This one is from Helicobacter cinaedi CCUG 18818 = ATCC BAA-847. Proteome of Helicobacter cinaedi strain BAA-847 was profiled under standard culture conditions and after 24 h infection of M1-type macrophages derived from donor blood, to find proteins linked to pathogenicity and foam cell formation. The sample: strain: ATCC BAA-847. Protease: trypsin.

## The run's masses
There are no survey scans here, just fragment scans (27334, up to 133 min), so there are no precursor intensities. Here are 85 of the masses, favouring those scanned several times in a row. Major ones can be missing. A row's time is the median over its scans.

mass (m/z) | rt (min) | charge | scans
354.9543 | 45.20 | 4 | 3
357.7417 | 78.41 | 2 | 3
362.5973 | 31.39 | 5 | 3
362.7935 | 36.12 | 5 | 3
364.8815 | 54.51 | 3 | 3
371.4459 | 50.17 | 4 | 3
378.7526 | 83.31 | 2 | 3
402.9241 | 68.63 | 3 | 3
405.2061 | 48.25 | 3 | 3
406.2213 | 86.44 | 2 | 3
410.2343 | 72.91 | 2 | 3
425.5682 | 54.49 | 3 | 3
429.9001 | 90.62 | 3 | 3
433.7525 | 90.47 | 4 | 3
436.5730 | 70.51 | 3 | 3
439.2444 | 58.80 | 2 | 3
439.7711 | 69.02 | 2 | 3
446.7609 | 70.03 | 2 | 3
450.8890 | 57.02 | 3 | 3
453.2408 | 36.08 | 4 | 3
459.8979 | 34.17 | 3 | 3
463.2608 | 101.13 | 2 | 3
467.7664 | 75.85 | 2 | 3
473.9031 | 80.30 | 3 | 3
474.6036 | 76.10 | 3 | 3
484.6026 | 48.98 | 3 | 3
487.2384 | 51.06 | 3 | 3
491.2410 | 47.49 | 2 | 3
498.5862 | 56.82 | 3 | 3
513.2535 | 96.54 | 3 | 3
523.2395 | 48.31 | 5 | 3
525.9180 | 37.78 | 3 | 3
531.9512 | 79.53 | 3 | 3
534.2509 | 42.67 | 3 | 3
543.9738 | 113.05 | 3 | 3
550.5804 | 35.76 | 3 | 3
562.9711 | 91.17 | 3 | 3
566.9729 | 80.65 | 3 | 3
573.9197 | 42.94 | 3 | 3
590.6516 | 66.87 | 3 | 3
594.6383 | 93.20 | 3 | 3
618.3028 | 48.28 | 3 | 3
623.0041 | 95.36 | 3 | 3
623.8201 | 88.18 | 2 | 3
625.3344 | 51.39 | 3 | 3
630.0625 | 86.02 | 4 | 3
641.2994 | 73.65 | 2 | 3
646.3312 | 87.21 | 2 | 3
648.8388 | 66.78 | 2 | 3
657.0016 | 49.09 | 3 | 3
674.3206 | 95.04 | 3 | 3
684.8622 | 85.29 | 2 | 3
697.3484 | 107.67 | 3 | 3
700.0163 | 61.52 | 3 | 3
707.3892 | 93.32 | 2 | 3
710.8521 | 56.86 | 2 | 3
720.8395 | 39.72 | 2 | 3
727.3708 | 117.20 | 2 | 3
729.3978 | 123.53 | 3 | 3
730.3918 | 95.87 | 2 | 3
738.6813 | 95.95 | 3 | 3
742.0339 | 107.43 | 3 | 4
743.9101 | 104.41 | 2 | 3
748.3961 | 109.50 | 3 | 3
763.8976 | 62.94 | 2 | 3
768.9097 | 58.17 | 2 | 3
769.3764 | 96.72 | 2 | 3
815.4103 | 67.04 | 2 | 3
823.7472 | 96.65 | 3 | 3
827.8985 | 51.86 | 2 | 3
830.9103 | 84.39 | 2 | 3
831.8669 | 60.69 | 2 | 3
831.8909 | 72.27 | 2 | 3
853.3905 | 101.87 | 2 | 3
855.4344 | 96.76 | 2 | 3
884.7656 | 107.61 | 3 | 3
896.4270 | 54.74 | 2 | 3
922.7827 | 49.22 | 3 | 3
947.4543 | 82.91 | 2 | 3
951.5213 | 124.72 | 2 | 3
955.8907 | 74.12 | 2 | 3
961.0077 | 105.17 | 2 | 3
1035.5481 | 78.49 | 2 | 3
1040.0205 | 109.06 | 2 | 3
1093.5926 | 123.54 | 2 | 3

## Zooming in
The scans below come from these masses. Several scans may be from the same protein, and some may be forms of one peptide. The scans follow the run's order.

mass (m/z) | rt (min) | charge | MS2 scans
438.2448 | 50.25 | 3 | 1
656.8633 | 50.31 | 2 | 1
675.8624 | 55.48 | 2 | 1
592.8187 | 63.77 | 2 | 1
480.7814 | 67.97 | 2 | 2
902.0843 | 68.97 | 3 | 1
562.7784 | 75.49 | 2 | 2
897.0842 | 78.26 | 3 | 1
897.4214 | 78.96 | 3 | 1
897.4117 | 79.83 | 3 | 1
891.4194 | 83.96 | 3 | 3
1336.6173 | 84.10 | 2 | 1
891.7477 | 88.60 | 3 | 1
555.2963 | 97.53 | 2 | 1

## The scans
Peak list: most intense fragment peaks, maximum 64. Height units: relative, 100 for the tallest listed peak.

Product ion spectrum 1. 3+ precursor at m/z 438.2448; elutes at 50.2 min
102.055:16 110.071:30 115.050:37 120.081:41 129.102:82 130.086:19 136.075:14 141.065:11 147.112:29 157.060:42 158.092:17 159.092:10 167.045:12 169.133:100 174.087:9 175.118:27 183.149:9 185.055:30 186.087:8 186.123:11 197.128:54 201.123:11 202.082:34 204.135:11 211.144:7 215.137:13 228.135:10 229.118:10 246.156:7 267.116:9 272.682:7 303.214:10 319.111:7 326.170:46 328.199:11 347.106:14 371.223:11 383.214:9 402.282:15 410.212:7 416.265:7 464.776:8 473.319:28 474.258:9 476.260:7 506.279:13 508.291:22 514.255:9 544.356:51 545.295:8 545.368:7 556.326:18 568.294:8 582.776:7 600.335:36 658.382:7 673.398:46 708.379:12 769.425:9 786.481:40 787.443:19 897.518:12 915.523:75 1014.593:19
Rank 1: SNPVEIEAAVRK
Match probability: 0.99
Not ruled out: none found
Protein: CheW-like protein (HCCG_01829, A0ABN0BCV4)
Peak annotations: {"147.11": "y1 +K", "303.21": "y2 +R", "402.28": "y3 +V", "473.32": "y4 +A", "544.36": "y5 +A", "272.68": "y5²⁺", "673.40": "y6 +E", "786.48": "y7 +I", "915.52": "y8 +E", "1014.59": "y9 +V", "556.33": "y10²⁺ +P", "371.22": "y10³⁺", "202.08": "b2 +SN", "129.10": "y1-H2O", "130.09": "y1-NH3", "328.20": "y6-H2O²⁺", "897.52": "y8-H2O", "185.06": "b2-NH3", "174.09": "a2", "326.17": "PVE internal", "568.29": "PVEIE internal", "102.06": "immonium E"}

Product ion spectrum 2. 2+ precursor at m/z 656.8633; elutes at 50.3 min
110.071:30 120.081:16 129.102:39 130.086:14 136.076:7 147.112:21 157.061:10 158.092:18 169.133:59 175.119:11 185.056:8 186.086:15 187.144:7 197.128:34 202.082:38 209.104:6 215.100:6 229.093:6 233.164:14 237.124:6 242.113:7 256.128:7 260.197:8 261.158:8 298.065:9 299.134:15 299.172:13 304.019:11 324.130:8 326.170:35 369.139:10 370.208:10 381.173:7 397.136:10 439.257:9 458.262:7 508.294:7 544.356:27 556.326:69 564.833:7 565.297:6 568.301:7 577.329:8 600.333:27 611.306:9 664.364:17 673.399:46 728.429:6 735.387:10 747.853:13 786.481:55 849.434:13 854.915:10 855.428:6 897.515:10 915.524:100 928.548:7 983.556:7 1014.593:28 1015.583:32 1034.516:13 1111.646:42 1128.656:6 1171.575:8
Same neutral mass as scan 1, in a different charge state and at about the same time. Recurring here: scan 1's b2, y1, y5, y6, y7, y8, y9 and y10²⁺.
Rank 1: SNPVEIEAAVRK
Match probability: 0.99
Not ruled out: none found
Protein: CheW-like protein (HCCG_01829, A0ABN0BCV4)
Peak annotations: {"147.11": "y1 +K", "544.36": "y5", "673.40": "y6 +E", "786.48": "y7 +I", "915.52": "y8 +E", "458.26": "y8²⁺", "1014.59": "y9 +V", "1111.65": "y10 +P", "556.33": "y10²⁺", "202.08": "b2 +SN", "299.13": "b3 +P", "129.10": "y1-H2O", "130.09": "y1-NH3", "897.52": "y8-H2O", "185.06": "b2-NH3", "381.17": "b4-NH3", "169.13": "PV-CO internal", "197.13": "PV internal", "326.17": "PVE internal", "439.26": "PVEI internal"}
Probable co-eluting peptide: IFTLHADHGQNASTTTVR (3+, m/z 657.00): y1 175.12, b2 261.16, y5 577.33, y6 664.36, y10 1034.52, y11 1171.58

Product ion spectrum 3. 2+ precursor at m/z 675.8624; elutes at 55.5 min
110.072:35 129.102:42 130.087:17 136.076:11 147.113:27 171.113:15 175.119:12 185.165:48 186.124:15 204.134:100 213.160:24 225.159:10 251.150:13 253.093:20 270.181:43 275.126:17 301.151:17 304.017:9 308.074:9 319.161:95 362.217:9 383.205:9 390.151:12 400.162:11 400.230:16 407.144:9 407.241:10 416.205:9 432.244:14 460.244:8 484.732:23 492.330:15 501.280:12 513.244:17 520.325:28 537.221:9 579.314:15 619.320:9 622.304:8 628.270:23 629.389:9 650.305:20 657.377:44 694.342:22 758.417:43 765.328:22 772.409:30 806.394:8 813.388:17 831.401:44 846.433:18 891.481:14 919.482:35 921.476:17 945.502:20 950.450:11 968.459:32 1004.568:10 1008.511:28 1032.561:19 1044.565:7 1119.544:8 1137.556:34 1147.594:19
Rank 1: LGVIHHDFIN[+0.9840]GK
Match probability: 0.99
Not ruled out: none found
Protein: CheW-like protein (HCCG_01829, A0ABN0BCV4)
Peak annotations: {"147.11": "y1 +K", "204.13": "y2 +G", "319.16": "y3 +N[+0.9840]", "432.24": "y4 +I", "579.31": "y5 +F", "694.34": "y6 +D", "831.40": "y7 +H", "416.21": "y7²⁺", "968.46": "y8 +H", "484.73": "y8²⁺", "619.32": "y11²⁺ +GVI", "171.11": "b2 +LG", "270.18": "b3 +V", "520.33": "b5 +IH", "657.38": "b6 +H", "772.41": "b7 +D", "919.48": "b8 +F", "460.24": "b8²⁺", "1032.56": "b9 +I", "1147.59": "b10 +N[+0.9840]", "129.10": "y1-H2O", "130.09": "y1-NH3", "186.12": "y2-H2O", "301.15": "y3-H2O", "813.39": "y7-H2O", "950.45": "y8-H2O", "492.33": "a5", "629.39": "a6", "891.48": "a8", "1004.57": "a9", "185.17": "VI-CO internal", "213.16": "VI internal", "251.15": "IH internal", "253.09": "HD internal", "275.13": "HH internal", "390.15": "HHD internal", "400.16": "HDF internal", "407.24": "GVIH internal", "513.24": "HDFI internal", "537.22": "HHDF internal", "110.07": "immonium H"}

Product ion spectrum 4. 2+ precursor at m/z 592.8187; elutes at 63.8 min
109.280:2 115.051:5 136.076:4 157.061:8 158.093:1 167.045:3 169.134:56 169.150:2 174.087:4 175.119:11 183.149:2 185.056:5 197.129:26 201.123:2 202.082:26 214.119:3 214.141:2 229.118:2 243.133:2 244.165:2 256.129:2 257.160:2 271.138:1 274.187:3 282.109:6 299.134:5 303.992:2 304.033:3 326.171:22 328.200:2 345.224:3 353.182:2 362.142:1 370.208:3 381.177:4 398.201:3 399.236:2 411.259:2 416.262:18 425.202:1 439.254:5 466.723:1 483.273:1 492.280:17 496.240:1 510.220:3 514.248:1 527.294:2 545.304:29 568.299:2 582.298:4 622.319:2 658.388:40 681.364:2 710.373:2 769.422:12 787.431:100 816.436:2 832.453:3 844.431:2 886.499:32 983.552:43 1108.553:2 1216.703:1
Relative to scan 2, this peptide measures about 128.09 Da lighter. Shared peaks include scan 2's b2 and b3. Moved by the same mass: that scan's y5 to 416.26 (y4 here), y6 to 545.30 (y5 here), y7 to 658.39 (y6 here), y8 to 787.43 (y7 here), y9 to 886.50 (y8 here).
Rank 1: SNPVEIEAAVR
Match probability: 0.99
Not ruled out: none found
Protein: CheW-like protein (HCCG_01829, A0ABN0BCV4)
Peak annotations: {"175.12": "y1 +R", "274.19": "y2 +V", "345.22": "y3 +A", "416.26": "y4 +A", "545.30": "y5 +E", "658.39": "y6 +I", "787.43": "y7 +E", "886.50": "y8 +V", "983.55": "y9 +P", "492.28": "y9²⁺", "202.08": "b2 +SN", "299.13": "b3 +P", "398.20": "b4 +V", "158.09": "y1-NH3", "257.16": "y2-NH3", "328.20": "y3-NH3", "399.24": "y4-NH3", "527.29": "y5-H2O", "769.42": "y7-H2O", "483.27": "y9-H2O²⁺", "185.06": "b2-NH3", "282.11": "b3-NH3", "381.18": "b4-NH3", "510.22": "b5-NH3", "622.32": "b6-H2O", "174.09": "a2", "271.14": "a3", "370.21": "a4", "169.13": "PV-CO internal", "197.13": "PV internal", "201.12": "VE-CO internal", "229.12": "VE internal", "243.13": "EI internal", "326.17": "PVE internal", "439.25": "PVEI internal", "568.30": "PVEIE internal"}
Probable co-eluting peptide: ERPQAVYTPISQYPK (3+, m/z 592.98): y2 244.17, b5 582.30, b6 681.36, y7 832.45, b7 844.43

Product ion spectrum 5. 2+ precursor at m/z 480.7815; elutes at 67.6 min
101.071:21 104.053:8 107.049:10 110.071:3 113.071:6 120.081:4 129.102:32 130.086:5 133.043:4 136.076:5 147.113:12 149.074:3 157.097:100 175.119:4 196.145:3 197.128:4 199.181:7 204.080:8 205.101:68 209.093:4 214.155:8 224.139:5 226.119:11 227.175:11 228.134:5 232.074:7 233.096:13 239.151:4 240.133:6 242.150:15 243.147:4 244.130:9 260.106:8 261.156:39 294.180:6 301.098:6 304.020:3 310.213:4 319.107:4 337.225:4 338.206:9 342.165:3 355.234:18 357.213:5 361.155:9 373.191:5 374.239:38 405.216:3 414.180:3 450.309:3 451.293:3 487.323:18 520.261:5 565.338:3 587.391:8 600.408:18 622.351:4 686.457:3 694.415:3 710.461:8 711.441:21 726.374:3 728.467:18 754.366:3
Rank 1: TMQLILNK
Match probability: 0.99
Not ruled out: none found
Protein: CheW-like protein (HCCG_01829, A0ABN0BCV4)
Peak annotations: {"147.11": "y1 +K", "261.16": "y2 +N", "374.24": "y3 +L", "487.32": "y4 +I", "600.41": "y5 +L", "728.47": "y6 +Q", "233.10": "b2 +TM", "361.16": "b3 +Q", "129.10": "y1-H2O", "130.09": "y1-NH3", "243.15": "y2-H2O", "244.13": "y2-NH3", "357.21": "y3-NH3", "711.44": "y6-NH3", "205.10": "a2", "199.18": "LI-CO internal", "214.16": "QL-CO internal", "227.18": "LI internal", "228.13": "LN internal", "242.15": "QL internal", "260.11": "MQ internal", "355.23": "QLI internal", "373.19": "MQL internal", "101.07": "immonium Q", "104.05": "immonium M"}
Probable co-eluting peptide: RHPEYAVSVLLR (3+, m/z 480.61): y1 175.12, b4 520.26, y5 587.39, y6 686.46, b6 754.37

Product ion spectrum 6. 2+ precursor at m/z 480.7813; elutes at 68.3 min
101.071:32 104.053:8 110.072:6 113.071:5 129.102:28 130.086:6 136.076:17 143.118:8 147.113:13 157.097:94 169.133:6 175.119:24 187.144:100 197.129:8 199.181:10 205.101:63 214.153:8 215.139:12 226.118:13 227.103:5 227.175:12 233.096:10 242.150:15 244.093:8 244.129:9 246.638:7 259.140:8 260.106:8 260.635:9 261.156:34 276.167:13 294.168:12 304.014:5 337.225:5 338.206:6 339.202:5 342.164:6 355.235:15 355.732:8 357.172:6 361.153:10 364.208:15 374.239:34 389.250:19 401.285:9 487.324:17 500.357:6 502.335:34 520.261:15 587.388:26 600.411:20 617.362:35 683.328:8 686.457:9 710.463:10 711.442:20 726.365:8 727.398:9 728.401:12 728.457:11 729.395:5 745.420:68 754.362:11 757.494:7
Same precursor as scan 5. The peaks in common include scan 5's b2, b3, y1, y2, y3, y4, y5 and y6.
Rank 1: TMQLILNK
Match probability: 0.99
Not ruled out: none found
Protein: CheW-like protein (HCCG_01829, A0ABN0BCV4)
Peak annotations: {"147.11": "y1 +K", "261.16": "y2 +N", "374.24": "y3 +L", "487.32": "y4 +I", "600.41": "y5 +L", "728.46": "y6 +Q", "233.10": "b2 +TM", "361.15": "b3 +Q", "129.10": "y1-H2O", "130.09": "y1-NH3", "244.13": "y2-NH3", "711.44": "y6-NH3", "205.10": "a2", "355.24": "QLI internal", "101.07": "immonium Q", "104.05": "immonium M"}

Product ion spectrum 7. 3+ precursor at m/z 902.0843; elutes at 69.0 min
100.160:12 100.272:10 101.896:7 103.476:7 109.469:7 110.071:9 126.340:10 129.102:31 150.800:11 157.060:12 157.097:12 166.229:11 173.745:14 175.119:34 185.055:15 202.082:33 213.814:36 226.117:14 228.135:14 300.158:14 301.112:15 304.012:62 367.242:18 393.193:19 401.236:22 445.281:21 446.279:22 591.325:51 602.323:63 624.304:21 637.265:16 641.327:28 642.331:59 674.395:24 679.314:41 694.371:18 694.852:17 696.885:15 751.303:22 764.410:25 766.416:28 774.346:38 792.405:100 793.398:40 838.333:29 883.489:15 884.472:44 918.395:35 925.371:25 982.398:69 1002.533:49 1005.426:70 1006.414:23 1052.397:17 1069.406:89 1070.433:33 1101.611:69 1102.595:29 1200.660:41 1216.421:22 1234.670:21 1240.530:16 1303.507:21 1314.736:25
Rank 1: SNPATAHLPIVVNSSM[+15.9949]SGSSNEDM[+15.9949]AR
Match probability: 0.99
Not ruled out: none found
Protein: CheW-like protein (HCCG_01829, A0ABN0BCV4)
Peak annotations: {"175.12": "y1 +R", "393.19": "y3 +M[+15.9949]A", "637.27": "y5 +ED", "751.30": "y6 +N", "838.33": "y7 +S", "925.37": "y8 +S", "982.40": "y9 +G", "1069.41": "y10 +S", "1303.51": "y12 +SM[+15.9949]", "202.08": "b2 +SN", "679.31": "b7", "792.41": "b8 +L", "1002.53": "b10 +PI", "1101.61": "b11 +V", "1200.66": "b12 +V", "1314.74": "b13 +N", "918.40": "y9-CH4SO", "1005.43": "y10-CH4SO", "1052.40": "y10-NH3", "185.06": "b2-NH3", "764.41": "a8", "591.33": "PATAHL internal", "110.07": "immonium H"}

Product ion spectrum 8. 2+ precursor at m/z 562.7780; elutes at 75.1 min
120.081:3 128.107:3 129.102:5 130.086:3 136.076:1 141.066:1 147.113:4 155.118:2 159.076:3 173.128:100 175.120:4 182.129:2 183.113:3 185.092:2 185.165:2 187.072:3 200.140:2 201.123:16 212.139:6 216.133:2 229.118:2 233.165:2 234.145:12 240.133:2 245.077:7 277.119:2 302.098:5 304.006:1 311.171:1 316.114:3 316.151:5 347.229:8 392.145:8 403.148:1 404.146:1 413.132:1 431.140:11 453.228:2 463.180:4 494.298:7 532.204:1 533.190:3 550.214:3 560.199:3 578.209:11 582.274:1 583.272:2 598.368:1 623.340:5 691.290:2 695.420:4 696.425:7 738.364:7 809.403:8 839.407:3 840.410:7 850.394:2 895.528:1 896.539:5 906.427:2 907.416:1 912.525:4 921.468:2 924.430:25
Rank 1: SLDADEFISK
Match probability: 0.99
Not ruled out: none found
Protein: CheW-like protein (HCCG_01829, A0ABN0BCV4)
Peak annotations: {"147.11": "y1 +K", "234.15": "y2 +S", "347.23": "y3 +I", "494.30": "y4 +F", "623.34": "y5 +E", "738.36": "y6 +D", "809.40": "y7 +A", "924.43": "y8 +D", "201.12": "b2 +SL", "316.15": "b3 +D", "129.10": "y1-H2O", "130.09": "y1-NH3", "216.13": "y2-H2O", "906.43": "y8-H2O", "183.11": "b2-H2O", "173.13": "a2", "159.08": "DA-CO internal", "187.07": "DA internal", "229.12": "LD internal", "245.08": "DE internal", "277.12": "EF internal", "302.10": "DAD internal", "316.11": "ADE internal", "392.15": "DEF internal", "431.14": "DADE internal", "463.18": "ADEF internal", "120.08": "immonium F"}

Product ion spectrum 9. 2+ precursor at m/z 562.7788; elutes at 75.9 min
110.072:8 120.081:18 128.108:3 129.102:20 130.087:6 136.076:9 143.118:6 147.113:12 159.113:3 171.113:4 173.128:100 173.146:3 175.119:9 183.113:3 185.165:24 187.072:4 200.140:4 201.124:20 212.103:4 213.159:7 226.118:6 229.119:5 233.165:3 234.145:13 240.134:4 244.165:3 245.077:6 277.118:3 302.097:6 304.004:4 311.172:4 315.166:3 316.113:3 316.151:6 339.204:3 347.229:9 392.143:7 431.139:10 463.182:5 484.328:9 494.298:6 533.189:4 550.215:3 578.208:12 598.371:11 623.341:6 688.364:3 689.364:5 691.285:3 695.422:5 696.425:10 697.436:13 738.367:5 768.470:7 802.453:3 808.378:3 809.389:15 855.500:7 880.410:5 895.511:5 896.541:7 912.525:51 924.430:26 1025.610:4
Same precursor as scan 8. Recurring here: that scan's b3, y1, y2, y3, y4, y5, y6 and y8.
Rank 1: SLDADEFISK
Match probability: 0.99
Not ruled out: none found
Protein: CheW-like protein (HCCG_01829, A0ABN0BCV4)
Peak annotations: {"147.11": "y1 +K", "234.15": "y2 +S", "347.23": "y3 +I", "494.30": "y4 +F", "623.34": "y5 +E", "738.37": "y6 +D", "924.43": "y8 +DA", "201.12": "b2 +SL", "316.15": "b3 +D", "129.10": "y1-H2O", "130.09": "y1-NH3", "183.11": "b2-H2O", "173.13": "a2", "187.07": "DA internal", "229.12": "LD internal", "245.08": "DE internal", "277.12": "EF internal", "302.10": "DAD internal", "316.11": "ADE internal", "392.14": "DEF internal", "431.14": "DADE internal", "463.18": "ADEF internal", "120.08": "immonium F"}

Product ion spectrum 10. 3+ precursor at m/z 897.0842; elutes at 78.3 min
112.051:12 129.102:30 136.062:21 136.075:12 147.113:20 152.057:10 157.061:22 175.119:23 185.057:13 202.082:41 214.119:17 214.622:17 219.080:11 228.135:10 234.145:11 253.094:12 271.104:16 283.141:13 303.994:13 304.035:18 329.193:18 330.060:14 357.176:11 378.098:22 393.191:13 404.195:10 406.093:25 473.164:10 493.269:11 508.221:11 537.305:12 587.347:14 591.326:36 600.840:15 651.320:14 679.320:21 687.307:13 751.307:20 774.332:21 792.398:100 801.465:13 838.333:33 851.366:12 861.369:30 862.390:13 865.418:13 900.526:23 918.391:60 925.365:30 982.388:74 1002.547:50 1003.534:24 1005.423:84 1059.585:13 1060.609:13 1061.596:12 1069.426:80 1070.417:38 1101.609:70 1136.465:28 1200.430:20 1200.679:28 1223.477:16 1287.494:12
Rank 1: SNPATAHLPIVVNSSMSGSSNEDM[+15.9949]AR as its M+1 isotope
Match probability: 0.98
Not ruled out: none found
Protein: CheW-like protein (HCCG_01829, A0ABN0BCV4)
Peak annotations: {"175.12": "y1 +R", "393.19": "y3 +M[+15.9949]A", "508.22": "y4 +D", "751.31": "y6 +NE", "838.33": "y7 +S", "925.37": "y8 +S", "982.39": "y9 +G", "1069.43": "y10 +S", "1287.49": "y12 +SM", "202.08": "b2 +SN", "679.32": "b7", "792.40": "b8 +L", "1002.55": "b10 +PI", "1101.61": "b11 +V", "1200.68": "b12 +V", "600.84": "b12²⁺", "329.19": "y3-CH4SO", "687.31": "y6-CH4SO", "774.33": "y7-CH4SO", "861.37": "y8-CH4SO", "918.39": "y9-CH4SO", "1005.42": "y10-CH4SO", "1136.47": "y11-CH4SO", "185.06": "b2-NH3", "651.32": "a7", "214.12": "VN internal", "219.08": "SM internal", "283.14": "NPA internal", "591.33": "PATAHL internal"}

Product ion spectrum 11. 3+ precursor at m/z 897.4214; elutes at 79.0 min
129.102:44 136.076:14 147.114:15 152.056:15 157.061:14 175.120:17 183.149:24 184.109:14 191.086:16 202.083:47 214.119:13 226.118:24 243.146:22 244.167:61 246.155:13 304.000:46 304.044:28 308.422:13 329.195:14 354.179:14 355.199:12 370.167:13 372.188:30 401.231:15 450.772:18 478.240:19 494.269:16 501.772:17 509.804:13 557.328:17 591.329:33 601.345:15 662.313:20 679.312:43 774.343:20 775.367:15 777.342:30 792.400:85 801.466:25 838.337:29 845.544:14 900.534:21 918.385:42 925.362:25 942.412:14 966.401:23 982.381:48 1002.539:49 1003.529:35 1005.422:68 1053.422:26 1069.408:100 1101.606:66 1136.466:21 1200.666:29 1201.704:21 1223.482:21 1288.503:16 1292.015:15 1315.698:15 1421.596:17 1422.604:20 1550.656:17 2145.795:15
Rank 1: SNPATAHLPIVVNSSMSGSSNEDM[+15.9949]AR as its M+2 isotope
Match probability: 0.95
Not ruled out: SNPATAHLPIVVN[+0.9840]SSMSGSSNEDM[+15.9949]AR as its M+1 isotope (0.05)
Either deamidation, or the instrument picked a heavier isotope.
Protein: CheW-like protein (HCCG_01829, A0ABN0BCV4)
Peak annotations, assuming the first: {"175.12": "y1 +R", "246.16": "y2 +A", "838.34": "y7", "925.36": "y8 +S", "982.38": "y9 +G", "1069.41": "y10 +S", "202.08": "b2 +SN", "370.17": "b4 +PA", "679.31": "b7 +TAH", "792.40": "b8 +L", "1002.54": "b10 +PI", "501.77": "b10²⁺", "1101.61": "b11 +V", "1200.67": "b12 +V", "918.39": "y9-CH4SO", "1005.42": "y10-CH4SO", "1136.47": "y11-CH4SO", "775.37": "b8-NH3", "478.24": "PATAH internal"}

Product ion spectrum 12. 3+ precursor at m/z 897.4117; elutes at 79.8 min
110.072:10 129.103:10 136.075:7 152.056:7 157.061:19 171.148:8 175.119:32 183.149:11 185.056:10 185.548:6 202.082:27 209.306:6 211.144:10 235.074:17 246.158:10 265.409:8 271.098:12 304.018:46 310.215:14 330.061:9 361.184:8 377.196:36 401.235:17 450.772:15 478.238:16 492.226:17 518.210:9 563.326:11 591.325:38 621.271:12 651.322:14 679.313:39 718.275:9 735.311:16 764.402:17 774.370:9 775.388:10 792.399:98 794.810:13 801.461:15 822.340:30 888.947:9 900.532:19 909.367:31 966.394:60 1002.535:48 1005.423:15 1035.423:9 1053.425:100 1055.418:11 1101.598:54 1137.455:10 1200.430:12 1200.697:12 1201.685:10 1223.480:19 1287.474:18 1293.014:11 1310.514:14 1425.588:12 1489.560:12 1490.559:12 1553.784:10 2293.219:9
Rank 1: SNPATAHLPIVVN[+0.9840]SSM[+15.9949]SGSSNEDMAR as its M+1 isotope
Match probability: 0.90
Not ruled out: none found
Protein: CheW-like protein (HCCG_01829, A0ABN0BCV4)
Peak annotations: {"175.12": "y1 +R", "246.16": "y2 +A", "377.20": "y3 +M", "492.23": "y4 +D", "621.27": "y5 +E", "735.31": "y6 +N", "822.34": "y7 +S", "909.37": "y8 +S", "966.39": "y9 +G", "1053.43": "y10 +S", "1287.47": "y12 +SM[+15.9949]", "1489.56": "y14 +N[+0.9840]S", "794.81": "y15²⁺ +V", "202.08": "b2 +SN", "679.31": "b7", "792.40": "b8 +L", "1002.54": "b10 +PI", "1101.60": "b11 +V", "1200.70": "b12 +V", "718.28": "y6-NH3", "1035.42": "y10-H2O", "518.21": "y10-H2O²⁺", "185.06": "b2-NH3", "775.39": "b8-NH3", "651.32": "a7", "764.40": "a8", "183.15": "LP-CO internal", "211.14": "LP internal", "235.07": "SM[+15.9949] internal", "310.22": "PIV internal", "478.24": "PATAH internal", "591.33": "PATAHL internal", "110.07": "immonium H", "1490.56": "y14 iso1"}

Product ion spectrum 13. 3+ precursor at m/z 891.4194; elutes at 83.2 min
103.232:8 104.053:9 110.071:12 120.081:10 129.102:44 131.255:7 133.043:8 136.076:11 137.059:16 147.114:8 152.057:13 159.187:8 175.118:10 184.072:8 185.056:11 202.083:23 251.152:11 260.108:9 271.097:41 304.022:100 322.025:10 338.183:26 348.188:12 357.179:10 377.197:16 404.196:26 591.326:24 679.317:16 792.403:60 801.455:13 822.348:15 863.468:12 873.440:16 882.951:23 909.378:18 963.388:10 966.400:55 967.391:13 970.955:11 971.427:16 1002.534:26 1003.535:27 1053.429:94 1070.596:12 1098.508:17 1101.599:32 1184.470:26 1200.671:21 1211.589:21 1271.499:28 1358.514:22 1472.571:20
Against scan 7, this peptide measures about 31.99 Da lighter. Shared peaks include that scan's b2, b7, b8, b10, b11, b12 and y1. Shifted by that mass: that scan's y12 to 1271.50.
Rank 1: SNPATAHLPIVVNSSMSGSSNEDMAR
Match probability: 0.99
Not ruled out: none found
Protein: CheW-like protein (HCCG_01829, A0ABN0BCV4)
Peak annotations: {"175.12": "y1 +R", "377.20": "y3 +MA", "822.35": "y7", "909.38": "y8 +S", "966.40": "y9 +G", "1053.43": "y10 +S", "1184.47": "y11 +M", "1271.50": "y12 +S", "1358.51": "y13 +S", "1472.57": "y14 +N", "202.08": "b2 +SN", "679.32": "b7", "792.40": "b8 +L", "1002.53": "b10 +PI", "1101.60": "b11 +V", "1200.67": "b12 +V", "184.07": "b2-H2O", "185.06": "b2-NH3", "873.44": "b18-H2O²⁺", "251.15": "HL internal", "591.33": "PATAHL internal", "104.05": "immonium M", "110.07": "immonium H", "1003.54": "b10 iso1"}

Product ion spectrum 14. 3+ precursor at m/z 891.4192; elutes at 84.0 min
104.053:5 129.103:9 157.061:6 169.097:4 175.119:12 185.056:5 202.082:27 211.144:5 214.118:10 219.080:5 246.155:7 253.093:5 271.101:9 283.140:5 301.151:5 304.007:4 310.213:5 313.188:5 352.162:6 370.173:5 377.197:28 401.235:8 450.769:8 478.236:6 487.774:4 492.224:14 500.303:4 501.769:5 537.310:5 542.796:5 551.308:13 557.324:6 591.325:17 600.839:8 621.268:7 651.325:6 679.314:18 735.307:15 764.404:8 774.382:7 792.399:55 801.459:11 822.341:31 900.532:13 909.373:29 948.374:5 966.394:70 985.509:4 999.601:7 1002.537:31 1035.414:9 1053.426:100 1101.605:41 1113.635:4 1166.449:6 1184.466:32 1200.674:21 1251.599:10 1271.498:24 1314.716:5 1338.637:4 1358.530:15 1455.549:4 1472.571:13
Same precursor as scan 13. The peaks in common include that scan's y7, y8, y9, y10, y11, y12, y13 and y14.
Rank 1: SNPATAHLPIVVNSSMSGSSNEDMAR
Match probability: 0.99
Not ruled out: none found
Protein: CheW-like protein (HCCG_01829, A0ABN0BCV4)
Peak annotations: {"175.12": "y1 +R", "246.16": "y2 +A", "377.20": "y3 +M", "492.22": "y4 +D", "621.27": "y5 +E", "735.31": "y6 +N", "822.34": "y7 +S", "909.37": "y8 +S", "966.39": "y9 +G", "1053.43": "y10 +S", "1184.47": "y11 +M", "1271.50": "y12 +S", "1358.53": "y13 +S", "1472.57": "y14 +N", "202.08": "b2 +SN", "370.17": "b4 +PA", "679.31": "b7 +TAH", "792.40": "b8 +L", "1002.54": "b10 +PI", "501.77": "b10²⁺", "1101.61": "b11 +V", "551.31": "b11²⁺", "1200.67": "b12 +V", "600.84": "b12²⁺", "1314.72": "b13 +N", "1035.41": "y10-H2O", "1166.45": "y11-H2O", "1455.55": "y14-NH3", "185.06": "b2-NH3", "352.16": "b4-H2O", "774.38": "b8-H2O", "985.51": "b10-NH3", "542.80": "b11-NH3²⁺", "651.33": "a7", "764.40": "a8", "169.10": "PA internal", "211.14": "LP internal", "214.12": "VN internal", "219.08": "SM internal", "283.14": "NPA internal", "301.15": "VNS internal", "310.21": "PIV internal", "313.19": "VVN internal", "591.33": "PATAHL internal", "104.05": "immonium M"}

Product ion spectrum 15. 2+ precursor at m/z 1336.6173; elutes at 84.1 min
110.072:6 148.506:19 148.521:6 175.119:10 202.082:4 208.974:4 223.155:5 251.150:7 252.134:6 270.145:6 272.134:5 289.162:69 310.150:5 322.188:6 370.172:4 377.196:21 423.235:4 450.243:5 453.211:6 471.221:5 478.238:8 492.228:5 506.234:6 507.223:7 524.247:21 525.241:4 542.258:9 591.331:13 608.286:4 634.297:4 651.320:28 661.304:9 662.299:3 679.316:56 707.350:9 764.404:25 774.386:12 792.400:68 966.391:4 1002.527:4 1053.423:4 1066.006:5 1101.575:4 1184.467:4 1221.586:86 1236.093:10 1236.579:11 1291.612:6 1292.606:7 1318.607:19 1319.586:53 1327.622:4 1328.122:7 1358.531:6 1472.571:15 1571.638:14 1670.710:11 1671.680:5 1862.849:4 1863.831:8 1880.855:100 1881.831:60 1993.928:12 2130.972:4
The same neutral mass as scan 14, at another charge and at about the same time. Shared peaks include that scan's y1, y3, y4, y9, y10, y11, y13 and y14.
Rank 1: SNPATAHLPIVVNSSMSGSSNEDMAR
Match probability: 0.90
Not ruled out: none found
Protein: CheW-like protein (HCCG_01829, A0ABN0BCV4)
Peak annotations: {"175.12": "y1 +R", "377.20": "y3 +MA", "492.23": "y4 +D", "966.39": "y9", "1053.42": "y10 +S", "1184.47": "y11 +M", "1358.53": "y13 +SS", "1472.57": "y14 +N", "1571.64": "y15 +V", "1670.71": "y16 +V", "1880.86": "y18 +PI", "1993.93": "y19 +L", "2130.97": "y20 +H", "1066.01": "y20²⁺", "1236.09": "y24²⁺", "202.08": "b2 +SN", "370.17": "b4 +PA", "471.22": "b5 +T", "542.26": "b6 +A", "679.32": "b7 +H", "792.40": "b8 +L", "1002.53": "b10 +PI", "1862.85": "y18-H2O", "1863.83": "y18-NH3", "453.21": "b5-H2O", "524.25": "b6-H2O", "661.30": "b7-H2O", "774.39": "b8-H2O", "651.32": "a7", "764.40": "a8", "1327.62": "p-H2O²⁺", "1328.12": "p-NH3²⁺", "223.16": "HL-CO internal", "251.15": "HL internal", "252.13": "PAT-H2O internal", "270.15": "PAT internal", "310.15": "TAH internal", "322.19": "AHL internal", "423.24": "TAHL internal", "478.24": "PATAH internal", "110.07": "immonium H"}

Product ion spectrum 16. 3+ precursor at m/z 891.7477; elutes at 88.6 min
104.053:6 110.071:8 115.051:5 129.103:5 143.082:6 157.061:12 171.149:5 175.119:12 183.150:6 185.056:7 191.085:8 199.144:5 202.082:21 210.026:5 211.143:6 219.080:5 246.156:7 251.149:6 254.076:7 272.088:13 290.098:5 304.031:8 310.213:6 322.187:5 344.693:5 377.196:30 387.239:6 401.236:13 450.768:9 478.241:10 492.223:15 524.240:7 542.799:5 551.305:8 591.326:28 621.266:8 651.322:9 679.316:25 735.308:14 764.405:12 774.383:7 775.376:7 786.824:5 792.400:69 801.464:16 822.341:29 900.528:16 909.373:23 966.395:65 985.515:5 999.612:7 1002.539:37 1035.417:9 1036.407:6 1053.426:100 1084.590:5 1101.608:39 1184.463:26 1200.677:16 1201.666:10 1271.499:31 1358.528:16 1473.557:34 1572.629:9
Against scan 13, this peptide measures about 0.98 Da heavier. Shared peaks include that scan's y3, y7, y8, y9, y10, y11, y12 and y13. Moved by the same mass: scan 13's y14 to 1473.56.
Rank 1: SNPATAHLPIVVN[+0.9840]SSMSGSSNEDMAR
Match probability: 0.99
Not ruled out: none found
Protein: CheW-like protein (HCCG_01829, A0ABN0BCV4)
Peak annotations: {"175.12": "y1 +R", "246.16": "y2 +A", "377.20": "y3 +M", "492.22": "y4 +D", "621.27": "y5 +E", "735.31": "y6 +N", "822.34": "y7 +S", "909.37": "y8 +S", "966.40": "y9 +G", "1053.43": "y10 +S", "1184.46": "y11 +M", "1271.50": "y12 +S", "1358.53": "y13 +S", "1473.56": "y14 +N[+0.9840]", "1572.63": "y15 +V", "202.08": "b2 +SN", "679.32": "b7", "792.40": "b8 +L", "1002.54": "b10 +PI", "1101.61": "b11 +V", "551.31": "b11²⁺", "1200.68": "b12 +V", "1035.42": "y10-H2O", "1036.41": "y10-NH3", "185.06": "b2-NH3", "774.38": "b8-H2O", "775.38": "b8-NH3", "985.52": "b10-NH3", "651.32": "a7", "764.41": "a8", "171.15": "VV-CO internal", "183.15": "LP-CO internal", "191.09": "SM-CO internal", "199.14": "VV internal", "211.14": "LP internal", "219.08": "SM internal", "251.15": "HL internal", "272.09": "N[+0.9840]SS-H2O internal", "290.10": "N[+0.9840]SS internal", "310.21": "PIV internal", "322.19": "AHL internal", "478.24": "PATAH internal", "591.33": "PATAHL internal", "104.05": "immonium M", "110.07": "immonium H"}

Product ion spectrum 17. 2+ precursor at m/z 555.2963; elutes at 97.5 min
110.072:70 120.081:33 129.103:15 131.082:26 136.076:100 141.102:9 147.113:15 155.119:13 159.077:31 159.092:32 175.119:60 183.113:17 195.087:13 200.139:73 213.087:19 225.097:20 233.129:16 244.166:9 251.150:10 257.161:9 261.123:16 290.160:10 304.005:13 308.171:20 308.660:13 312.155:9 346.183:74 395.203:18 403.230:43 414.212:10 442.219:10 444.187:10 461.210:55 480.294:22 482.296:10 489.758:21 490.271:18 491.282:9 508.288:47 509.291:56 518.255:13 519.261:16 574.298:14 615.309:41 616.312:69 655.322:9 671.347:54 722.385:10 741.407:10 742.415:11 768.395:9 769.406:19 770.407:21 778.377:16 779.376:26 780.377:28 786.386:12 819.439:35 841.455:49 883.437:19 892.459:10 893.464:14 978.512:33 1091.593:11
Rank 1: not identified

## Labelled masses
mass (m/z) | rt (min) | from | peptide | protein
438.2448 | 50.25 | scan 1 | SNPVEIEAAVRK | CheW-like protein (A0ABN0BCV4)
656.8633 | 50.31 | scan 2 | SNPVEIEAAVRK | CheW-like protein (A0ABN0BCV4)
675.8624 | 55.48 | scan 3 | LGVIHHDFIN[+0.9840]GK | CheW-like protein (A0ABN0BCV4)
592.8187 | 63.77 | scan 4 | SNPVEIEAAVR | CheW-like protein (A0ABN0BCV4)
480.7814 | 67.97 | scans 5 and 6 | TMQLILNK | CheW-like protein (A0ABN0BCV4)
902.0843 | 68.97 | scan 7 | SNPATAHLPIVVNSSM[+15.9949]SGSSNEDM[+15.9949]AR | CheW-like protein (A0ABN0BCV4)
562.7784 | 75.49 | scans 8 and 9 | SLDADEFISK | CheW-like protein (A0ABN0BCV4)
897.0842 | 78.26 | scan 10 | SNPATAHLPIVVNSSMSGSSNEDM[+15.9949]AR as its M+1 isotope | CheW-like protein (A0ABN0BCV4)
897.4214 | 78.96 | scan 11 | SNPATAHLPIVVNSSMSGSSNEDM[+15.9949]AR as its M+2 isotope | CheW-like protein (A0ABN0BCV4)
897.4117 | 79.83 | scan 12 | SNPATAHLPIVVN[+0.9840]SSM[+15.9949]SGSSNEDMAR as its M+1 isotope | CheW-like protein (A0ABN0BCV4)
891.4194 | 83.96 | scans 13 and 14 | SNPATAHLPIVVNSSMSGSSNEDMAR | CheW-like protein (A0ABN0BCV4)
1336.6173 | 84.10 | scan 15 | SNPATAHLPIVVNSSMSGSSNEDMAR | CheW-like protein (A0ABN0BCV4)
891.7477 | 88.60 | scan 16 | SNPATAHLPIVVN[+0.9840]SSMSGSSNEDMAR | CheW-like protein (A0ABN0BCV4)
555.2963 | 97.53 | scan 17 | unknown | -

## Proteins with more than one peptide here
- Scans 1, 2, 3, 4, 5, 6, 7, 8, 9, 10, 11, 12, 13, 14, 15 and 16: 6 peptides of CheW-like protein (HCCG_01829, A0ABN0BCV4). These scans cover residues 212-231 and 270-317 of its 321 residues.